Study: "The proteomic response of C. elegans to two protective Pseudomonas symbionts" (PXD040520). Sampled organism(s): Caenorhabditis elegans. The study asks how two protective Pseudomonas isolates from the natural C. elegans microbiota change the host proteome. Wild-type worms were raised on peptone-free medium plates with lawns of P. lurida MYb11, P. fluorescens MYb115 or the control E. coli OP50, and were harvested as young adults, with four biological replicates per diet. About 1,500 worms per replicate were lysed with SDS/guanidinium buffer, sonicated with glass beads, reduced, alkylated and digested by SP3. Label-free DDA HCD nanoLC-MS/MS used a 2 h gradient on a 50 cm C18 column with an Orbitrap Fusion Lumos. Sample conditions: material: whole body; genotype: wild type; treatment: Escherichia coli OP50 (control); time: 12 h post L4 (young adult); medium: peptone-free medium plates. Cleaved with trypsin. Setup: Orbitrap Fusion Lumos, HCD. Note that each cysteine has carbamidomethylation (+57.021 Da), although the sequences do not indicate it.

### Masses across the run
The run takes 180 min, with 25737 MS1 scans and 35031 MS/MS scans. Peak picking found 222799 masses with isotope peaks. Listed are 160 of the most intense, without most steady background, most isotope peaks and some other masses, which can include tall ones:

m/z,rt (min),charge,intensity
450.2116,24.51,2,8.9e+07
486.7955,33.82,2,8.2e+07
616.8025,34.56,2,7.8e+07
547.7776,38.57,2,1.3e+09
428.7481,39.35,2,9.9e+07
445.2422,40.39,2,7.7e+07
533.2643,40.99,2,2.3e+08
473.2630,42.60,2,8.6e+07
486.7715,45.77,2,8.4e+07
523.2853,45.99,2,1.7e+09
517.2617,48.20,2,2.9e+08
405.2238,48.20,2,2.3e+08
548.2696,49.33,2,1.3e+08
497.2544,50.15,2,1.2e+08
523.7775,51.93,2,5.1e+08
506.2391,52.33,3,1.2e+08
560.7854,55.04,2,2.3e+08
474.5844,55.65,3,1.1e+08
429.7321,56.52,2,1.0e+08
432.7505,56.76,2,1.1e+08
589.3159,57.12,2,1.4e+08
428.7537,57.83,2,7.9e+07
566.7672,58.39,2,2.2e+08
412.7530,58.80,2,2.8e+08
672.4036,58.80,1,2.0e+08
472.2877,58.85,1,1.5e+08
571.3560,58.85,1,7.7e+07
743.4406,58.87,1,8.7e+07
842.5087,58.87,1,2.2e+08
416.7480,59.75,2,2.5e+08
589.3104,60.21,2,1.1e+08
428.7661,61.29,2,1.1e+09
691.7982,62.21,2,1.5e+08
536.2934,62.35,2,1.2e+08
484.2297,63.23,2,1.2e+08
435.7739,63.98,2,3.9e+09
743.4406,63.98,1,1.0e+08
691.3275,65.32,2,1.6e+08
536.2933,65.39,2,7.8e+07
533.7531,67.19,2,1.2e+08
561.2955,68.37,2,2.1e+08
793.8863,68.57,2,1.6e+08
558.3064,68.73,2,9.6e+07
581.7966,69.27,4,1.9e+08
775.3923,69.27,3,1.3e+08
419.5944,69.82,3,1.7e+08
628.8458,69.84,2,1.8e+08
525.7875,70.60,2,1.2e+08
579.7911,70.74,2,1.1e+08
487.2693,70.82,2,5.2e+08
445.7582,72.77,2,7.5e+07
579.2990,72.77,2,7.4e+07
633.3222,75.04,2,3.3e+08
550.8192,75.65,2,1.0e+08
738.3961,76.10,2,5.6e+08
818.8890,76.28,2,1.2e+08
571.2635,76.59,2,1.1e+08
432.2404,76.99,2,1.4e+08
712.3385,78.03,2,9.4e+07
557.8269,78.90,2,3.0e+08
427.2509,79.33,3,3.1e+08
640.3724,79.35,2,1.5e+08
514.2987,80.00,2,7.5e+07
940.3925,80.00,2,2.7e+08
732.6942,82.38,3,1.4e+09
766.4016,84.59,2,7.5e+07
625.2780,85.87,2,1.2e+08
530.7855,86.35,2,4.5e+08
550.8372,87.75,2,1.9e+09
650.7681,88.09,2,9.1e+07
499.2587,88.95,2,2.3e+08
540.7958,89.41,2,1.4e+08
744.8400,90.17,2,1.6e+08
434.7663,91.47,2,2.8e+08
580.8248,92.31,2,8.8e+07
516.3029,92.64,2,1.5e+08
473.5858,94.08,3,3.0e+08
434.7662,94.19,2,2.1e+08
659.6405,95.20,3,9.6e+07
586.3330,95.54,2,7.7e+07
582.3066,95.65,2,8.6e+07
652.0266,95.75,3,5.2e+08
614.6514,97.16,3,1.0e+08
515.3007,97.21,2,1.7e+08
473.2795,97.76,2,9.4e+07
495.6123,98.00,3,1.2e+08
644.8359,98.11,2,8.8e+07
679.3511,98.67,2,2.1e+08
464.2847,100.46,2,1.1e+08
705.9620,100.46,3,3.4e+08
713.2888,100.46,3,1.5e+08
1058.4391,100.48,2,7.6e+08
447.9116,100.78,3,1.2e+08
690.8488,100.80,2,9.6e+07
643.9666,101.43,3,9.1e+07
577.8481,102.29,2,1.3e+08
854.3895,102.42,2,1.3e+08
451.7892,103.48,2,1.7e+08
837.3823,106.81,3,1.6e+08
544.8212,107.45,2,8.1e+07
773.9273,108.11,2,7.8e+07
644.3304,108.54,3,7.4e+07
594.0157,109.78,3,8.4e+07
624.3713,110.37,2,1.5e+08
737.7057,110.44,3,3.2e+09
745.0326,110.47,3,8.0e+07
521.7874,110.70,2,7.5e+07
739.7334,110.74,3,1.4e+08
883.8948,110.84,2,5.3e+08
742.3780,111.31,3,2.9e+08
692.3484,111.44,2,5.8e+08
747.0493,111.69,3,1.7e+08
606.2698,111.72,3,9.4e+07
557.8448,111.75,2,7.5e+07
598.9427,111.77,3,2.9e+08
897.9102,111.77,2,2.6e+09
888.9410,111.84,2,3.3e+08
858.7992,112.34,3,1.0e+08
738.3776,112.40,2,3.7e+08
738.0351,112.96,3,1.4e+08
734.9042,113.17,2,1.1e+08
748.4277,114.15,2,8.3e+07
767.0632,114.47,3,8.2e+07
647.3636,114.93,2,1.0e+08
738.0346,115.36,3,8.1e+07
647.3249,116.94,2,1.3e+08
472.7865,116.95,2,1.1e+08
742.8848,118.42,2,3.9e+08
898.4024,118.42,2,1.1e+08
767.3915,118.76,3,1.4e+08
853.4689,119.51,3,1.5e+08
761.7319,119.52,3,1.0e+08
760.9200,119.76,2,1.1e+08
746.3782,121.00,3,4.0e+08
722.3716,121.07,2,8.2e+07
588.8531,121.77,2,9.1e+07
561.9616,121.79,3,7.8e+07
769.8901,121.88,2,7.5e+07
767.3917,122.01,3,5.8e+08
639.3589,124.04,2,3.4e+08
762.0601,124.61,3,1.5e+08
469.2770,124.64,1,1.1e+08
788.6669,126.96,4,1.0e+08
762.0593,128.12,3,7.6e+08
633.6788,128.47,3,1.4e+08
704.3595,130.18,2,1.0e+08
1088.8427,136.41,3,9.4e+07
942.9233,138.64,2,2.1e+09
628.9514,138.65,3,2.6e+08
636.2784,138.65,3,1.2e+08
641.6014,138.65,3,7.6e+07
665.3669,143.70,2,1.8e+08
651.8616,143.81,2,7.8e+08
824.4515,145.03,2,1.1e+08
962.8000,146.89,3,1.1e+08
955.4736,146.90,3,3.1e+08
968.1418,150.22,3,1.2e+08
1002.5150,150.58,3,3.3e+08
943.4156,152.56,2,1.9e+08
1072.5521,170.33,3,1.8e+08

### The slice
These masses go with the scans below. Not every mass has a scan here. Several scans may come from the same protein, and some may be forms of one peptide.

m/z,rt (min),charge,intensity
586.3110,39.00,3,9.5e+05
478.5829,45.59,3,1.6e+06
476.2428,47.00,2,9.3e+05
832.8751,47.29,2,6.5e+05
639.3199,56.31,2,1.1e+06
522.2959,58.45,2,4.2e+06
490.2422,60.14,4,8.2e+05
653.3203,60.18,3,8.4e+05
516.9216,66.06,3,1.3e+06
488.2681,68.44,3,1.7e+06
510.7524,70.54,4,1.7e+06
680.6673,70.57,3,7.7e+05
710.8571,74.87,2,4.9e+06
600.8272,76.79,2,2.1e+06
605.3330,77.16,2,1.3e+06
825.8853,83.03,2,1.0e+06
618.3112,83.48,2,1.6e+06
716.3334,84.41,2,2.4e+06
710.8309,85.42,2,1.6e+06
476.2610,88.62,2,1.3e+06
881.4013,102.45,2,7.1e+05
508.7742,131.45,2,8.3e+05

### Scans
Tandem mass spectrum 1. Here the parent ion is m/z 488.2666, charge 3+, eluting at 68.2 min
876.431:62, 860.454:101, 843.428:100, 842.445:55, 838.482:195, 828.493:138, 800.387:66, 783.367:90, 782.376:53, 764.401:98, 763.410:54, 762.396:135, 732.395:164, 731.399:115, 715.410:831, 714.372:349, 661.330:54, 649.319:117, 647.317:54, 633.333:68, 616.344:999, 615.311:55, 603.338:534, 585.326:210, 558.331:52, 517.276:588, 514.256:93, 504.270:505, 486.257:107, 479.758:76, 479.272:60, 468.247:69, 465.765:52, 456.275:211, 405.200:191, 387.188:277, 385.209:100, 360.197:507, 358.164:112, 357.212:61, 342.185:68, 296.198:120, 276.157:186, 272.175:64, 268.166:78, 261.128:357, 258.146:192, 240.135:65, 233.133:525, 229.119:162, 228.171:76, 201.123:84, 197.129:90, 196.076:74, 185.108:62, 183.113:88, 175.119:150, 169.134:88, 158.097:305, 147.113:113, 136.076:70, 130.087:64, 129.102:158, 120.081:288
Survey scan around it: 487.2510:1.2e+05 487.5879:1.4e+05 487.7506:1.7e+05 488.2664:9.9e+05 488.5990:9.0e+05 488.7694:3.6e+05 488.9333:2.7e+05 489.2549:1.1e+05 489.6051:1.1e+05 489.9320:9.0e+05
Proposed sequence: VKEVEFQVVEEK
How sure: confident, 99%
Could also be: none close
Protein: Myosin-3 (myo-3, P12844)
Fragment annotation: 120.081 (immonium F) | 129.102 (y1-18) | 130.087 (y1-17) | 147.113 (y1) | 228.171 (b2) | 258.146 (y2-18) | 276.157 (y2) | 357.212 (b3) | 358.164 (EVE internal) | 387.188 (y3-18) | 405.200 (y3) | 486.257 (y4-18) | 504.270 (y4) | 585.326 (b5) | 603.338 (y5) | 731.399 (y6) | 732.395 (b6) | 842.445 (b7-18) | 843.428 (b7-17) | 860.454 (b7)

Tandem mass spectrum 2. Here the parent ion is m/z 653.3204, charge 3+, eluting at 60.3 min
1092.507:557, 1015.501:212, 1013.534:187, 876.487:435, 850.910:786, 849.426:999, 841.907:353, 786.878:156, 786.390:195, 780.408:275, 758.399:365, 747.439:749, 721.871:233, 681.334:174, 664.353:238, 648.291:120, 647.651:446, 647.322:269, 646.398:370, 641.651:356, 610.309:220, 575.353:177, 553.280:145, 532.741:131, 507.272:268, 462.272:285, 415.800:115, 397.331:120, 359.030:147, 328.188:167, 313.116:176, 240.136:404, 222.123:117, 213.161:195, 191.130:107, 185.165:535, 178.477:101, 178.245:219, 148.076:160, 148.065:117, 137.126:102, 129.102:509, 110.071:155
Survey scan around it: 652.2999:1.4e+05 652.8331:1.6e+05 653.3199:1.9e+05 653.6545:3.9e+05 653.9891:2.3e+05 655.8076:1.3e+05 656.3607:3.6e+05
Proposed sequence: EKEEDSLNHETAISSLR
How sure: confident, 99%
Could also be: none close
Protein: Myosin-3 (myo-3, P12844)
Fragment annotation: 110.071 (immonium H) | 240.136 (b2-18) | 462.272 (y4) | 507.272 (y9^2+) | 532.741 (b9-18^2+) | 575.353 (y5) | 610.309 (y16^3+) | 646.398 (y6) | 647.322 (precursor-18^3+) | 647.651 (precursor-17^3+) | 664.353 (y12^2+) | 721.871 (y13^2+) | 747.439 (y7) | 786.390 (y14^2+) | 841.907 (y15-18^2+) | 850.910 (y15^2+) | 876.487 (y8) | 1013.534 (y9)

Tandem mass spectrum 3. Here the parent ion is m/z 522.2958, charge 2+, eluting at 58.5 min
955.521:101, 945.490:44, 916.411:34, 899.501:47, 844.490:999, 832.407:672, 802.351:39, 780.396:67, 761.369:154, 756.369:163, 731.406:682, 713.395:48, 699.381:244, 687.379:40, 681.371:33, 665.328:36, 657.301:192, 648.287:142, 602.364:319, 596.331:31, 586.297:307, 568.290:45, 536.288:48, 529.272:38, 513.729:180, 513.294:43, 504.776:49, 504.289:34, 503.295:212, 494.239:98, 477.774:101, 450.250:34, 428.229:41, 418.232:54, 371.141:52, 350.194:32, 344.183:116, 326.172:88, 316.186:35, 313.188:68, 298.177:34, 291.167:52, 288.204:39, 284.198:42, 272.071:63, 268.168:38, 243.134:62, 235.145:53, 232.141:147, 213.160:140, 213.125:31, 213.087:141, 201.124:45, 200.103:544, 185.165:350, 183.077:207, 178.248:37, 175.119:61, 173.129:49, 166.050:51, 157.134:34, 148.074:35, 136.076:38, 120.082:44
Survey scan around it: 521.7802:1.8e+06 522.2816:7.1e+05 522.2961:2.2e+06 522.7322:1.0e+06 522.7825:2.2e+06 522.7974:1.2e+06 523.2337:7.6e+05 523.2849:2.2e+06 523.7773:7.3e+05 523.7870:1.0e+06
Proposed sequence: AQIEVSQIR
How sure: confident, 99%
Could also be: none close
Protein: Myosin-3 (myo-3, P12844)
Fragment annotation: 175.119 (y1) | 183.077 (b2-17) | 200.103 (b2) | 243.134 (IE internal) | 288.204 (y2) | 313.188 (b3) | 477.774 (y8-18^2+) | 503.295 (y4) | 513.294 (precursor-18^2+) | 602.364 (y5) | 713.395 (y6-18) | 731.406 (y6) | 844.490 (y7) | 955.521 (y8-17)
Likely co-fragmented peptide: VIAIDDAAEK [z=2] - 213.160 (b2) | 284.198 (b3) | 418.232 (y4) | 648.287 (y6) | 761.369 (y7) | 832.407 (y8) | 945.490 (y9)

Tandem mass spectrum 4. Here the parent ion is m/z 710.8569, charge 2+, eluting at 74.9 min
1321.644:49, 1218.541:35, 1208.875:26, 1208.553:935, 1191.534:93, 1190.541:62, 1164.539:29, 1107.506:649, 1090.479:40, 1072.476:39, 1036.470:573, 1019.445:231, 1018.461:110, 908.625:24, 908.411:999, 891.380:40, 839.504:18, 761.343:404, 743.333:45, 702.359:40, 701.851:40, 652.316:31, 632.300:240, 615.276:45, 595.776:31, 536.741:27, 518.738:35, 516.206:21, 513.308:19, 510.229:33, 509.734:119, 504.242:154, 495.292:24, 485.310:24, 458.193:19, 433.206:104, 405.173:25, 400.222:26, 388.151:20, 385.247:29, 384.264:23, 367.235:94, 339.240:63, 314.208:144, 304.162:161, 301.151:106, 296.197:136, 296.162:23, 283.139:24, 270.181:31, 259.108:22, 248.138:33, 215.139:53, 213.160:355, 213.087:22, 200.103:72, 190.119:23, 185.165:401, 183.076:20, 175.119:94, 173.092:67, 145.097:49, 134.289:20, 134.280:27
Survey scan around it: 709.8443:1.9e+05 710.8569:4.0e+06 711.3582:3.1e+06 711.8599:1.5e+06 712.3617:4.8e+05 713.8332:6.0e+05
Proposed sequence: VLTAQFEQAEER
How sure: confident, 99%
Could also be: none close
Protein: Myosin-3 (myo-3, P12844)
Fragment annotation: 145.097 (TA-28 internal) | 173.092 (TA internal) | 175.119 (y1) | 185.165 (a2) | 200.103 (AQ internal) | 213.160 (b2) | 215.139 (LT internal) | 283.139 (TAQ-18 internal) | 296.197 (b3-18) | 301.151 (TAQ internal) | 304.162 (y2) | 314.208 (b3) | 367.235 (b4-18) | 385.247 (b4) | 433.206 (y3) | 485.310 (a5) | 495.292 (b5-18) | 504.242 (y4) | 509.734 (y8-18^2+) | 510.229 (y8-17^2+) | 513.308 (b5) | 518.738 (y8^2+) | 595.776 (y10-18^2+) | 615.276 (y5-17) | 632.300 (y5) | 652.316 (y11-18^2+) | 701.851 (precursor-18^2+) | 702.359 (precursor-18^2+ isotope) | 743.333 (y6-18) | 761.343 (y6) | 891.380 (y7-17) | 908.411 (y7) | 1018.461 (y8-18) | 1019.445 (y8-17) | 1036.470 (y8) | 1090.479 (y9-17) | 1107.506 (y9) | 1190.541 (y10-18) | 1191.534 (y10-17) | 1208.553 (y10) | 1321.644 (y11)

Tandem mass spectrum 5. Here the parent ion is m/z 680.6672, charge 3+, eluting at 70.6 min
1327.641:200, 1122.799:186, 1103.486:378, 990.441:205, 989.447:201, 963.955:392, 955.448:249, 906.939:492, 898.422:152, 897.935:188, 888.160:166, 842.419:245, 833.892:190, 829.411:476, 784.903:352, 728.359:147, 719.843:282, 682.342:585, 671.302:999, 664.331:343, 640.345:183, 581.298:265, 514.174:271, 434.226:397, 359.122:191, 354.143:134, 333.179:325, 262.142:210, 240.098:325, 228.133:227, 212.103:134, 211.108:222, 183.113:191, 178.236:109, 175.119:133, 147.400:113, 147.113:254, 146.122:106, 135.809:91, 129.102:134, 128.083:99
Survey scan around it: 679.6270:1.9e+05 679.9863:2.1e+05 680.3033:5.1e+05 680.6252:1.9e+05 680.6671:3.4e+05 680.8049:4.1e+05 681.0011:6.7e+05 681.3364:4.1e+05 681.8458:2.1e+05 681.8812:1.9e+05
Proposed sequence: LNEDLQSEEDKVNHLEK
How sure: confident, 99%
Could also be: none close
Protein: Myosin-3 (myo-3, P12844)
Fragment annotation: 129.102 (y1-18) | 147.113 (y1) | 211.108 (b2-17) | 228.133 (b2) | 359.122 (NED internal) | 640.345 (y5) | 664.331 (y11^2+) | 719.843 (y12-17^2+) | 728.359 (y12^2+) | 784.903 (y13^2+) | 833.892 (y14-17^2+) | 842.419 (y14^2+) | 897.935 (y15-18^2+) | 898.422 (y15-17^2+) | 906.939 (y15^2+) | 955.448 (y16-17^2+) | 963.955 (y16^2+) | 1327.641 (y11)
Likely co-fragmented peptide: QQNCFTFTADK [z=2] - 262.142 (y2) | 333.179 (y3) | 434.226 (y4) | 581.298 (y5) | 682.342 (y6) | 829.411 (y7) | 989.447 (y8) | 1103.486 (y9)

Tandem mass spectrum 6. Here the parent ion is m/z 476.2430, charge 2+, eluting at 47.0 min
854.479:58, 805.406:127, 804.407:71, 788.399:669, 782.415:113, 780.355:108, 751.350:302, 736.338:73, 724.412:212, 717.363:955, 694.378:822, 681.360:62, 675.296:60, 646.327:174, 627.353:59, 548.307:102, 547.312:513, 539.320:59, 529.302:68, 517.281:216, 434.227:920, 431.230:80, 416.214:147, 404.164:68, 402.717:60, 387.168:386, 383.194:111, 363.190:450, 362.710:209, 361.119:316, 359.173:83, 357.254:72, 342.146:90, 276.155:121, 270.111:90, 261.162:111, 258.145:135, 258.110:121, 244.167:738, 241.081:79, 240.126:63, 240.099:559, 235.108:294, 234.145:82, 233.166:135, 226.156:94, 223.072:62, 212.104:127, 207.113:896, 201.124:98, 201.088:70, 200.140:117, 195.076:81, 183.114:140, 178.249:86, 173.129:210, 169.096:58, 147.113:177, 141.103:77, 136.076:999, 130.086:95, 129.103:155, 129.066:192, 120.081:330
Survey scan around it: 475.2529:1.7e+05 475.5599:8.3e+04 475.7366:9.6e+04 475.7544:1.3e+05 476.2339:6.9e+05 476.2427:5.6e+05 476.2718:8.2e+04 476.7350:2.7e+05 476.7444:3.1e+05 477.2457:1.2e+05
Proposed sequence: EQFLASEK
How sure: confident, 98%
Could also be: none close
Protein: Myosin-3 (myo-3, P12844)
Fragment annotation: 120.081 (immonium F) | 129.103 (y1-18) | 130.086 (y1-17) | 147.113 (y1) | 240.099 (b2-18) | 241.081 (b2-17) | 258.110 (b2) | 258.145 (y2-18) | 276.155 (y2) | 363.190 (y3) | 387.168 (b3-18) | 402.717 (y7-18^2+) | 416.214 (y4-18) | 434.227 (y4) | 529.302 (y5-18) | 547.312 (y5) | 694.378 (y6) | 805.406 (y7-17)
Likely co-fragmented peptide: YAAECLPK [z=2] - 235.108 (b2) | 244.167 (y2) | 357.254 (y3) | 517.281 (y4) | 646.327 (y5) | 717.363 (y6) | 788.399 (y7)

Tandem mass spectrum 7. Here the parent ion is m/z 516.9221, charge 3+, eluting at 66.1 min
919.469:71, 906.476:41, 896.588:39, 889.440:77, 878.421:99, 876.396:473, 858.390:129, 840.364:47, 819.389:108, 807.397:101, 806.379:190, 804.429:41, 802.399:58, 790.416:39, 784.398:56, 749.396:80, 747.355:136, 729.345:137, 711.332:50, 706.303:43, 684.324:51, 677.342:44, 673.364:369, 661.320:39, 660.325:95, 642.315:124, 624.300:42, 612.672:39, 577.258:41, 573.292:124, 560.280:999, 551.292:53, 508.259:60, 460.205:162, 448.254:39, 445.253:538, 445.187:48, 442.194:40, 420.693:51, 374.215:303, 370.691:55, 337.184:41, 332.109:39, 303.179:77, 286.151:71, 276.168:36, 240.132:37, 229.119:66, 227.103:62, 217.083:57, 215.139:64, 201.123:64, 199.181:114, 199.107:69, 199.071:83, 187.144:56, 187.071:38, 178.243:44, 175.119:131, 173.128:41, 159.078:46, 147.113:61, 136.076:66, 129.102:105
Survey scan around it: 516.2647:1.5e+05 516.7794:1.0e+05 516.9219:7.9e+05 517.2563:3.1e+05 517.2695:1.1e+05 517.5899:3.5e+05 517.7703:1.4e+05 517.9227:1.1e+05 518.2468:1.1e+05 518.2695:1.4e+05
Proposed sequence: KTDDLSSELDAAQR
How sure: confident, 99%
Could also be: none close
Protein: Myosin-3 (myo-3, P12844)
Fragment annotation: 159.078 (DA-28 internal) | 173.128 (LS-28 internal) | 175.119 (y1) | 187.071 (DA internal) | 199.071 (TD-18 internal) | 201.123 (LS internal) | 217.083 (TD internal) | 229.119 (DL internal) | 286.151 (y2-17) | 303.179 (y2) | 332.109 (TDD internal) | 337.184 (y6^2+) | 374.215 (y3) | 442.194 (b4-18) | 445.253 (y4) | 460.205 (b4) | 560.280 (y5) | 573.292 (b5) | 642.315 (b6-18) | 660.325 (b6) | 673.364 (y6) | 729.345 (b7-18) | 747.355 (b7) | 784.398 (y7-18) | 802.399 (y7) | 858.390 (b8-18) | 876.396 (b8) | 889.440 (y8)

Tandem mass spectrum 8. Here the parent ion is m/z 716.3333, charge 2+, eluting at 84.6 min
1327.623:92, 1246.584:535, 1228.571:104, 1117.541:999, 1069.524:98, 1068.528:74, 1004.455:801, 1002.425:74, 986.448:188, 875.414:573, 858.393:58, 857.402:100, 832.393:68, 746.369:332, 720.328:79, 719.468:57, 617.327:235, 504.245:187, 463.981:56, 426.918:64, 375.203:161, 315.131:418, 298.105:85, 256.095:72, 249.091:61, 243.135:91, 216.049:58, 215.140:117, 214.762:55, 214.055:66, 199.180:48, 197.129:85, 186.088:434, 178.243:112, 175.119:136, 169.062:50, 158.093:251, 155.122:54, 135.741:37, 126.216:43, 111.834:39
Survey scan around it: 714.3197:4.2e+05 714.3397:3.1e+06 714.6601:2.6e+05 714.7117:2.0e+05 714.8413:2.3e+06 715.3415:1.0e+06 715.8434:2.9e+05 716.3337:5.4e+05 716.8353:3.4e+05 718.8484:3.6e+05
Proposed sequence: NAELEEELEAER
How sure: confident, 99%
Could also be: none close
Protein: Myosin-3 (myo-3, P12844)
Fragment annotation: 158.093 (a2) | 169.062 (b2-17) | 175.119 (y1) | 186.088 (b2) | 215.140 (EL-28 internal) | 243.135 (EL internal) | 298.105 (b3-17) | 315.131 (b3) | 375.203 (y3) | 504.245 (y4) | 617.327 (y5) | 746.369 (y6) | 857.402 (y7-18) | 858.393 (y7-17) | 875.414 (y7) | 986.448 (y8-18) | 1004.455 (y8) | 1117.541 (y9) | 1228.571 (y10-18) | 1246.584 (y10)

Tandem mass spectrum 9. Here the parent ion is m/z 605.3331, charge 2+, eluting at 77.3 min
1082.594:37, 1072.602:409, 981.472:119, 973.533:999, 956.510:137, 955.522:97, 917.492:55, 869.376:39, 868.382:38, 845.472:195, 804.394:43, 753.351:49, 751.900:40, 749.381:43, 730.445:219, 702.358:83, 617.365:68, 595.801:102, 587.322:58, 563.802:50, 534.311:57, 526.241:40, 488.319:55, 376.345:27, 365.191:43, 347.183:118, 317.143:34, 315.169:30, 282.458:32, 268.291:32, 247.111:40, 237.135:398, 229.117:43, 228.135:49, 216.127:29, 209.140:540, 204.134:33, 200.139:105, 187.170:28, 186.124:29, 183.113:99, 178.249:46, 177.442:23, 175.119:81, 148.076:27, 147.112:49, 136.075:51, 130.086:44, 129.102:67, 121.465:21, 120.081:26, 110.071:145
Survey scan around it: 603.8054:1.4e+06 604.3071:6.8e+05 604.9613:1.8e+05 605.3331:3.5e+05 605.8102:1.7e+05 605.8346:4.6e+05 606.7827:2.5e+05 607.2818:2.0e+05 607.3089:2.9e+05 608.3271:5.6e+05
Proposed sequence: HVQDLELSLR
How sure: confident, 99%
Could also be: none close
Protein: Myosin-3 (myo-3, P12844)
Fragment annotation: 110.071 (immonium H) | 175.119 (y1) | 200.139 (VQ-28 internal) | 209.140 (a2) | 228.135 (VQ internal) | 229.117 (DL internal) | 237.135 (b2) | 347.183 (b3-18) | 365.191 (b3) | 488.319 (y4) | 617.365 (y5) | 730.445 (y6) | 845.472 (y7) | 955.522 (y8-18) | 956.510 (y8-17) | 973.533 (y8) | 1072.602 (y9)

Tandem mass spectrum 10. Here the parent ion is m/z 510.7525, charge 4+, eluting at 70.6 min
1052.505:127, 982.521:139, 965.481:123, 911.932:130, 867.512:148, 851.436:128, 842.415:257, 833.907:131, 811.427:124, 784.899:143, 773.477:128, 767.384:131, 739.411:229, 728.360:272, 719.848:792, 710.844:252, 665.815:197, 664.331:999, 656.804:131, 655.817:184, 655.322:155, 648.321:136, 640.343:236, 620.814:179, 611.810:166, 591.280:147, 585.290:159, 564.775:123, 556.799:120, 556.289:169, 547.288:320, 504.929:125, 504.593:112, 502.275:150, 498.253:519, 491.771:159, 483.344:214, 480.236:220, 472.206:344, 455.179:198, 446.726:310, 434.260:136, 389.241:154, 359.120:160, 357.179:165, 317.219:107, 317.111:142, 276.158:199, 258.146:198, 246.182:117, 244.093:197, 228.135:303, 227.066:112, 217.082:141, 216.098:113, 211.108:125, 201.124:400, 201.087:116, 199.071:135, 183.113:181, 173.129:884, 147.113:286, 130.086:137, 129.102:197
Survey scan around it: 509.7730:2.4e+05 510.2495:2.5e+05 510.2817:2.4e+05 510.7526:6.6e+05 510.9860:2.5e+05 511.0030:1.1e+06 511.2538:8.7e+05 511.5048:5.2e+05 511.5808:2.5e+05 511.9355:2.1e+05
Same neutral mass as scan 5, in a different charge state and at about the same time. Shared peaks include that scan's b2, y1, y5, y11^2+, y12^2+, y13^2+ and y14^2+.
Proposed sequence: LNEDLQSEEDKVNHLEK
How sure: confident, 99%
Could also be: none close
Protein: Myosin-3 (myo-3, P12844)
Fragment annotation: 129.102 (y1-18) | 130.086 (y1-17) | 147.113 (y1) | 199.071 (SE-18 internal) | 211.108 (b2-17) | 216.098 (QS internal) | 217.082 (SE internal) | 228.135 (b2) | 244.093 (NE internal) | 258.146 (y2-18) | 276.158 (y2) | 357.179 (b3) | 359.120 (NED internal) | 389.241 (y3) | 434.260 (y7^2+) | 455.179 (b4-17) | 472.206 (b4) | 491.771 (y8^2+) | 547.288 (y9-18^2+) | 556.289 (y9^2+) | 585.290 (b5) | 611.810 (y10-18^2+) | 620.814 (y10^2+) | 640.343 (y5) | 655.322 (y11-18^2+) | 655.817 (y11-17^2+) | 664.331 (y11^2+) | 719.848 (y12-17^2+) | 728.360 (y12^2+) | 739.411 (y6) | 784.899 (y13^2+) | 833.907 (y14-17^2+) | 842.415 (y14^2+) | 867.512 (y7)

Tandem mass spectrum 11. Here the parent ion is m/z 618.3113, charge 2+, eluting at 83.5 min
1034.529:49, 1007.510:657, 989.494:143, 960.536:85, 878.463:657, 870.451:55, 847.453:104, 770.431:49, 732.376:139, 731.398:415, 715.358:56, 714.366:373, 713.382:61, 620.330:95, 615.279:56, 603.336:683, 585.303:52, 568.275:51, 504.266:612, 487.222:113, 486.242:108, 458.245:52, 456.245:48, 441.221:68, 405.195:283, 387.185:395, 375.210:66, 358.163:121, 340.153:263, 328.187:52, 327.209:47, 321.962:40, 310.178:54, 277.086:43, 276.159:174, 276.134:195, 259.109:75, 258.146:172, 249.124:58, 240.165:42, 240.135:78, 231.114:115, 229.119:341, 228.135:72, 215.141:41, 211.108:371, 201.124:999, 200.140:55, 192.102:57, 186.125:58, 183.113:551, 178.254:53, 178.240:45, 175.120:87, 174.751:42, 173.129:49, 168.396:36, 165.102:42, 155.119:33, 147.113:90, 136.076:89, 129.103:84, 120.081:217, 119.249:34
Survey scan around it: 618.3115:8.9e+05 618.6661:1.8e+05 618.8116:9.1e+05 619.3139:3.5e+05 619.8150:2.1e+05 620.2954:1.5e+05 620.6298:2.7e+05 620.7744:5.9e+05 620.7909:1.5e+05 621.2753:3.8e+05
Against scan 1, this peptide measures about 227.17 Da lighter. Shared peaks include that scan's y1, y2, y3, y4, y5 and y6. Moved by the same mass: scan 1's b5 to 358.163 (b3 here).
Proposed sequence: EVEFQVVEEK
How sure: confident, 99%
Could also be: none close
Protein: Myosin-3 (myo-3, P12844)
Fragment annotation: 120.081 (immonium F) | 129.103 (y1-18) | 147.113 (y1) | 200.140 (QV-28 internal) | 201.124 (a2) | 211.108 (b2-18) | 228.135 (QV internal) | 229.119 (b2) | 258.146 (y2-18) | 276.134 (FQ internal) | 276.159 (y2) | 310.178 (VVE-18 internal) | 328.187 (VVE internal) | 340.153 (b3-18) | 358.163 (b3) | 387.185 (y3-18) | 405.195 (y3) | 456.245 (QVVE internal) | 487.222 (b4-18) | 504.266 (y4) | 603.336 (y5) | 615.279 (b5-18) | 713.382 (y6-18) | 714.366 (y6-17) | 731.398 (y6) | 878.463 (y7) | 989.494 (y8-18) | 1007.510 (y8)

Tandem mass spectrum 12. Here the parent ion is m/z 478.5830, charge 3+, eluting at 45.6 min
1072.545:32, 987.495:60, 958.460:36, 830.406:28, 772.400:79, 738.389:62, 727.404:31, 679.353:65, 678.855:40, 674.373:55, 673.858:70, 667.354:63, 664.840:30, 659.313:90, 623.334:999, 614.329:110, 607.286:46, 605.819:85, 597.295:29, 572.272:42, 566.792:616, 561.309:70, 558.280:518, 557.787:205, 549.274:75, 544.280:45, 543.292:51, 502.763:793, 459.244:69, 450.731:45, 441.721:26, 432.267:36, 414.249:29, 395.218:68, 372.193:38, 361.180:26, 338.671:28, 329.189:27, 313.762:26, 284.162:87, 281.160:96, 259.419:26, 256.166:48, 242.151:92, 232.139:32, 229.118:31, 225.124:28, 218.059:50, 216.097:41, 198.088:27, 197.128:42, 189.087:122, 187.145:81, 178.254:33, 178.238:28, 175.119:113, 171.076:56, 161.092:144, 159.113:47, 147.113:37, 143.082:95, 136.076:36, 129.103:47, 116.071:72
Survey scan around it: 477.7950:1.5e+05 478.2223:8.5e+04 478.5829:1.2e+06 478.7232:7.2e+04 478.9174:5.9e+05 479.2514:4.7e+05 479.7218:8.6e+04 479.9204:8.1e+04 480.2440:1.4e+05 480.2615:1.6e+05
Proposed sequence: STLQSQLDETRR
How sure: confident, 99%
Could also be: none close
Protein: Myosin-3 (myo-3, P12844)
Fragment annotation: 161.092 (a2) | 171.076 (b2-18) | 175.119 (y1) | 189.087 (b2) | 198.088 (QS-18 internal) | 216.097 (QS internal) | 229.118 (LD internal) | 242.151 (LQ internal) | 281.160 (y4^2+) | 284.162 (b3-18) | 338.671 (y5^2+) | 395.218 (y6^2+) | 432.267 (y3) | 450.731 (y7-17^2+) | 459.244 (y7^2+) | 502.763 (y8^2+) | 544.280 (y4-17) | 557.787 (y9-18^2+) | 558.280 (y9-17^2+) | 561.309 (y4) | 566.792 (y9^2+) | 614.329 (y10-18^2+) | 623.334 (y10^2+) | 659.313 (y5-17) | 673.858 (y11^2+) | 772.400 (y6-17) | 987.495 (y8-17)

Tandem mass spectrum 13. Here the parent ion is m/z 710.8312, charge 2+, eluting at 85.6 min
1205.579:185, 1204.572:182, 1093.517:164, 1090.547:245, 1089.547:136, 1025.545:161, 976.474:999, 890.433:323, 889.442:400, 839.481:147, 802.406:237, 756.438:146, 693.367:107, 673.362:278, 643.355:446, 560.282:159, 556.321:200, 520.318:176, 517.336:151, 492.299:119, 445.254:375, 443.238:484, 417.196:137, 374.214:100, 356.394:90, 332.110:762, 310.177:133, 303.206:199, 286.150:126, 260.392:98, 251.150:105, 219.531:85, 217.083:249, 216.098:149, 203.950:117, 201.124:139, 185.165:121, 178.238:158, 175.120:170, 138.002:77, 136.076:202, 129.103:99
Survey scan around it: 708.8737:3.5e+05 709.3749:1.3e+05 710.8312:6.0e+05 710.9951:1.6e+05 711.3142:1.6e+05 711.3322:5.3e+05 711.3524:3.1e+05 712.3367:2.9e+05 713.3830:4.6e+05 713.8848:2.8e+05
Against scan 7, the neutral mass is about 128.10 Da lighter. The peaks in common include scan 7's y1, y3, y4, y5, y6, y7 and y8. Moved by the same mass: that scan's b4 to 332.110 (b3 here).
Proposed sequence: TDDLSSELDAAQR
How sure: confident, 99%
Could also be: none close
Protein: Myosin-3 (myo-3, P12844)
Fragment annotation: 175.120 (y1) | 201.124 (LS internal) | 217.083 (b2) | 286.150 (y2-17) | 332.110 (b3) | 374.214 (y3) | 445.254 (y4) | 560.282 (y5) | 673.362 (y6) | 802.406 (y7) | 889.442 (y8) | 976.474 (y9) | 1089.547 (y10) | 1204.572 (y11) | 1205.579 (y11 isotope)

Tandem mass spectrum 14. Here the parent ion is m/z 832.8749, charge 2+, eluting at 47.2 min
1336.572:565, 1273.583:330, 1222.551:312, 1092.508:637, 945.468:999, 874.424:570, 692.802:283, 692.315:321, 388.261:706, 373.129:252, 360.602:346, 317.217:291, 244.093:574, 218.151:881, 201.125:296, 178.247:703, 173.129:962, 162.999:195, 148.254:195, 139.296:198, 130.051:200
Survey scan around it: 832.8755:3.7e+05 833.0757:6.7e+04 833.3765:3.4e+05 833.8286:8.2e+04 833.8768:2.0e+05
Proposed sequence: SLQDEM[+15.9949]ANQDEAVAK
How sure: confident, 99%
Could also be: none close
Protein: Myosin-3 (myo-3, P12844)
Fragment annotation: 173.129 (a2) | 201.125 (b2) | 218.151 (y2) | 244.093 (QD internal) | 317.217 (y3) | 388.261 (y4) | 874.424 (y8) | 945.468 (y9) | 1092.508 (y10) | 1336.572 (y12)

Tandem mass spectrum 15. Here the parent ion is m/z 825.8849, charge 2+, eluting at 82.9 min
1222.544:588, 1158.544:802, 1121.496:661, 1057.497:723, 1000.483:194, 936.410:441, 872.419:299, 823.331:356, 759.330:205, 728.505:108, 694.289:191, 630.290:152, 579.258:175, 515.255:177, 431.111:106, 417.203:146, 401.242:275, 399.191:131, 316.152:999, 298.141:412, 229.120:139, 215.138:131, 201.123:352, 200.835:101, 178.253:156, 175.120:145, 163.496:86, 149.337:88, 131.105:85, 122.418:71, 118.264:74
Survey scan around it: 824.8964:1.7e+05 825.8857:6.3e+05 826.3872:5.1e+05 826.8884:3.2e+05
Proposed sequence: LSDITGQLEDM[+15.9949]QER
How sure: confident, 99%
Could also be: none close
Protein: Myosin-3 (myo-3, P12844)
Fragment annotation: 175.120 (y1) | 201.123 (b2) | 215.138 (IT internal) | 229.120 (DI internal) | 298.141 (b3-18) | 316.152 (b3) | 417.203 (SDIT internal) | 579.258 (y4) | 630.290 (y5-64) | 694.289 (y5) | 759.330 (y6-64) | 823.331 (y6) | 872.419 (y7-64) | 936.410 (y7) | 1057.497 (y9-64) | 1121.496 (y9) | 1158.544 (y10-64) | 1222.544 (y10)

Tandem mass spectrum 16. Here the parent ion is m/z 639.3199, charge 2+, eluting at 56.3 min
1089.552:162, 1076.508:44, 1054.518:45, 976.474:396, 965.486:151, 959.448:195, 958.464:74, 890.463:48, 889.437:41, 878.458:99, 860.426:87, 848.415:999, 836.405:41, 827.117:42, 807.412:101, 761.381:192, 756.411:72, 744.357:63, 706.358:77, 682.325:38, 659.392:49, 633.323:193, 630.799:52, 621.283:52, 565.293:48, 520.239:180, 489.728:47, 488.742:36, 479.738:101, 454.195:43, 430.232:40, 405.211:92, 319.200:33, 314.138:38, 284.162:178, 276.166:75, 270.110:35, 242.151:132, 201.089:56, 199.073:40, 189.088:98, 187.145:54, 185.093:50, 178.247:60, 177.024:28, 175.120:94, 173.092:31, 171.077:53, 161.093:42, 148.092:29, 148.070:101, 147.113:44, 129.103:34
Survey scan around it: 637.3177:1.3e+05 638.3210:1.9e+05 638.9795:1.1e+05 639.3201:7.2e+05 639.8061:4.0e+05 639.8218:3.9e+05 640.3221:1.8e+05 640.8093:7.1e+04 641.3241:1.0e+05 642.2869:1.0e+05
Against scan 12, the neutral mass is about 156.10 Da lighter. Shared peaks include that scan's b2 and y1. Moved by the same mass, divided by the ion's charge: that scan's y3 to 276.166 (y2 here), y4 to 405.211 (y3 here), y9^2+ to 488.742 (y8^2+ here).
Proposed sequence: STLQSQLDETR
How sure: confident, 99%
Could also be: none close
Protein: Myosin-3 (myo-3, P12844)
Fragment annotation: 161.093 (a2) | 171.077 (b2-18) | 175.120 (y1) | 189.088 (b2) | 242.151 (LQ internal) | 276.166 (y2) | 284.162 (b3-18) | 405.211 (y3) | 430.232 (b4) | 479.738 (y8-18^2+) | 488.742 (y8^2+) | 520.239 (y4) | 633.323 (y5) | 744.357 (y6-17) | 761.381 (y6) | 848.415 (y7) | 958.464 (y8-18) | 959.448 (y8-17) | 976.474 (y8) | 1089.552 (y9)

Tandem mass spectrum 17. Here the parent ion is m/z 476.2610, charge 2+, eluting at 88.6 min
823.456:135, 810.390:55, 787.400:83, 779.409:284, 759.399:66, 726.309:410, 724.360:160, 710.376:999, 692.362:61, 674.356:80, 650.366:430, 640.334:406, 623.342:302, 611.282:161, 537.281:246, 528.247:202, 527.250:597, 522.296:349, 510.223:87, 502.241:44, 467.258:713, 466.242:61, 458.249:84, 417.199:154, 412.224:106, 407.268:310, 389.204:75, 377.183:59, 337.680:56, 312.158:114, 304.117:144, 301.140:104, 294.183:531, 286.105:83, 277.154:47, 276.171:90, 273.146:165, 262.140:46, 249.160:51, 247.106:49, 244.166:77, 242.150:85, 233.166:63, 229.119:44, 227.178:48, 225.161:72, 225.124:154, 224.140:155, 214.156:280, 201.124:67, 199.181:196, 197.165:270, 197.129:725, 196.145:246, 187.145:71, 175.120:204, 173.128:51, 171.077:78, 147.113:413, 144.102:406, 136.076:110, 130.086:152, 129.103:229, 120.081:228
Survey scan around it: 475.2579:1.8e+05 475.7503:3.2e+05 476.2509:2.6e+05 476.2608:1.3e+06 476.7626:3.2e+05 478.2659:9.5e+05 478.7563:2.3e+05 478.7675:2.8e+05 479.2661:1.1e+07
Proposed sequence: QLSTDLFK
How sure: confident, 99%
Could also be: none close
Protein: Myosin-3 (myo-3, P12844)
Fragment annotation: 120.081 (immonium F) | 129.103 (y1-18) | 130.086 (y1-17) | 147.113 (y1) | 173.128 (LS-28 internal) | 201.124 (LS internal) | 214.156 (a2) | 224.140 (b2-18) | 225.124 (b2-17) | 229.119 (DL internal) | 242.150 (b2) | 276.171 (y2-18) | 277.154 (y2-17) | 286.105 (STD-18 internal) | 294.183 (y2) | 304.117 (STD internal) | 312.158 (b3-17) | 407.268 (y3) | 417.199 (LSTD internal) | 467.258 (precursor-18^2+) | 522.296 (y4) | 527.250 (b5-18) | 623.342 (y5) | 640.334 (b6-18) | 692.362 (y6-18) | 710.376 (y6) | 787.400 (b7-18) | 823.456 (y7)

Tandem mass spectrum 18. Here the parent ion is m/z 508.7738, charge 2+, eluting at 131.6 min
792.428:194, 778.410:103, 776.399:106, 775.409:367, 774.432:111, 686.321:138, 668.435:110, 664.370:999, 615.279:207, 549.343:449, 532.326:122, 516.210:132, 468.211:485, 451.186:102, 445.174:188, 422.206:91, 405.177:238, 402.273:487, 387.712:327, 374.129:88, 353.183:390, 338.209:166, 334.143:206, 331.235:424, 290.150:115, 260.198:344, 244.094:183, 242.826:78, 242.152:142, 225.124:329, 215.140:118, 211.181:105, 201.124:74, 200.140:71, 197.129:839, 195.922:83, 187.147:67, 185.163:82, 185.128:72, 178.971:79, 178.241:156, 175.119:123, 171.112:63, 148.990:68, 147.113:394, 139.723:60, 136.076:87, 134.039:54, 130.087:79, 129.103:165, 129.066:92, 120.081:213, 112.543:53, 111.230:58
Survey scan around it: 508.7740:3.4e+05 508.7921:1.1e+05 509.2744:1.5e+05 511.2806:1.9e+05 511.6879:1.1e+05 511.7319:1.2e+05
Proposed sequence: [-17.0265]-QLQDFAALK
How sure: confident, 99%
Could also be: none close
Protein: Myosin-3 (myo-3, P12844)
Fragment annotation: 120.081 (immonium F) | 129.103 (y1-18) | 130.087 (y1-17) | 147.113 (y1) | 185.128 (AL internal) | 197.129 (a2) | 225.124 (b2) | 242.152 (LQ internal) | 244.094 (QD internal) | 260.198 (y2) | 290.150 (FAA internal) | 331.235 (y3) | 334.143 (DFA internal) | 353.183 (b3) | 387.712 (y7-18^2+) | 402.273 (y4) | 405.177 (DFAA internal) | 451.186 (b4-17) | 468.211 (b4) | 549.343 (y5) | 615.279 (b5) | 664.370 (y6) | 686.321 (b6) | 775.409 (y7-17) | 792.428 (y7)

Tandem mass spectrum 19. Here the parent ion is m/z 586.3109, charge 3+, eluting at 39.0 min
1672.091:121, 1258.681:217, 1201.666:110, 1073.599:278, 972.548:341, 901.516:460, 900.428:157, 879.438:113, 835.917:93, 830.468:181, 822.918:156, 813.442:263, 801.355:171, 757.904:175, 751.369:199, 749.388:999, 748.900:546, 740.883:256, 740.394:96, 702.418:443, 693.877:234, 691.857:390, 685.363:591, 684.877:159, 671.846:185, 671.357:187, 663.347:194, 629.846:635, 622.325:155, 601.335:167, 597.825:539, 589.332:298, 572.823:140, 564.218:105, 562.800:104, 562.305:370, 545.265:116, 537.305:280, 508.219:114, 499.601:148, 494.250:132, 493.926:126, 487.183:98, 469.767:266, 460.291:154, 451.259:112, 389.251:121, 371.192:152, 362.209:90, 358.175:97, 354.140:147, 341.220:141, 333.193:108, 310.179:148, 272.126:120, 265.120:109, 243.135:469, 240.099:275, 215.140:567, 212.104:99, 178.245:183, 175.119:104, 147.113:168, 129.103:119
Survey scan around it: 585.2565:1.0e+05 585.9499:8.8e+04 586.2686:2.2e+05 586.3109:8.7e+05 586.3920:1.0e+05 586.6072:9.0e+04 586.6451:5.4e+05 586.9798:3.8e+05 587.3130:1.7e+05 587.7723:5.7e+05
Proposed sequence: LEQQGGATAAQLEANKK
How sure: confident, 99%
Could also be: none close
Protein: Myosin-3 (myo-3, P12844)
Fragment annotation: 129.103 (y1-18) | 147.113 (y1) | 215.140 (a2) | 243.135 (b2) | 371.192 (b3) | 389.251 (y3) | 451.259 (y8^2+) | 460.291 (y4) | 537.305 (y10^2+) | 572.823 (y11^2+) | 589.332 (y5) | 601.335 (y12^2+) | 629.846 (y13^2+) | 684.877 (y14-18^2+) | 685.363 (y14-17^2+) | 693.877 (y14^2+) | 702.418 (y6) | 748.900 (y15-18^2+) | 749.388 (y15-17^2+) | 757.904 (y15^2+) | 813.442 (y7-17) | 830.468 (y7) | 901.516 (y8) | 972.548 (y9) | 1073.599 (y10) | 1201.666 (y12) | 1258.681 (y13)

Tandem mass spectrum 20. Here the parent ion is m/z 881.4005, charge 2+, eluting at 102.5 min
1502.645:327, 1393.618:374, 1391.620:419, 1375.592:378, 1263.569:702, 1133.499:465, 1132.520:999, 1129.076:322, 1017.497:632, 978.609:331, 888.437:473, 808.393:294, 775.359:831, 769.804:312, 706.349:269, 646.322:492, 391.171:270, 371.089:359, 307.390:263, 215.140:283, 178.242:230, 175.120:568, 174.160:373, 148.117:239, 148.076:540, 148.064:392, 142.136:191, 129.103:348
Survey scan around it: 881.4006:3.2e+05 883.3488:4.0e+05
Proposed sequence: LEQQMDELEENIDR
How sure: confident, 99%
Could also be: none close
Protein: Myosin-3 (myo-3, P12844)
Fragment annotation: 175.120 (y1) | 215.140 (a2) | 646.322 (y5) | 775.359 (y6) | 888.437 (y7) | 1017.497 (y8) | 1132.520 (y9) | 1263.569 (y10) | 1391.620 (y11) | 1502.645 (y12-17)

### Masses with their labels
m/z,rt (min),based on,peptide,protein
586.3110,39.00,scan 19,LEQQGGATAAQLEANKK,myo-3
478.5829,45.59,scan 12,STLQSQLDETRR,myo-3
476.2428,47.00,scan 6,EQFLASEK,myo-3
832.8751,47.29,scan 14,SLQDEM[+15.9949]ANQDEAVAK,myo-3
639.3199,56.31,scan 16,STLQSQLDETR,myo-3
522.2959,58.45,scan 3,AQIEVSQIR,myo-3
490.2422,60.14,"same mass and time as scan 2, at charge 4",EKEEDSLNHETAISSLR,myo-3
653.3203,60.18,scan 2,EKEEDSLNHETAISSLR,myo-3
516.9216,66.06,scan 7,KTDDLSSELDAAQR,myo-3
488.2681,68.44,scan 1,VKEVEFQVVEEK,myo-3
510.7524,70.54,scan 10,LNEDLQSEEDKVNHLEK,myo-3
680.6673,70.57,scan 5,LNEDLQSEEDKVNHLEK,myo-3
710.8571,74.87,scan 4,VLTAQFEQAEER,myo-3
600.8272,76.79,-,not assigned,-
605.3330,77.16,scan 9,HVQDLELSLR,myo-3
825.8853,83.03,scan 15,LSDITGQLEDM[+15.9949]QER,myo-3
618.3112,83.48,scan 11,EVEFQVVEEK,myo-3
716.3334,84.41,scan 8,NAELEEELEAER,myo-3
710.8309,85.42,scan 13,TDDLSSELDAAQR,myo-3
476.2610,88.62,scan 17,QLSTDLFK,myo-3
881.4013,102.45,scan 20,LEQQMDELEENIDR,myo-3
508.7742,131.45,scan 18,[-17.0265]-QLQDFAALK,myo-3

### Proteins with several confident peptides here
- Scans 1, 2, 3, 4, 5, 6, 7, 8, 9, 10, 11, 12, 13, 14, 15, 16, 17, 18, 19 and 20: 19 peptides of Myosin-3 (myo-3, P12844). These scans cover residues 932-945, 966-975, 990-1004, 1019-1035, 1040-1053, 1128-1139, 1163-1179, 1190-1206, 1282-1290, 1319-1330, 1472-1485, 1489-1496, 1574-1582, 1682-1689, 1860-1871 and 1911-1922 of its 1969 residues.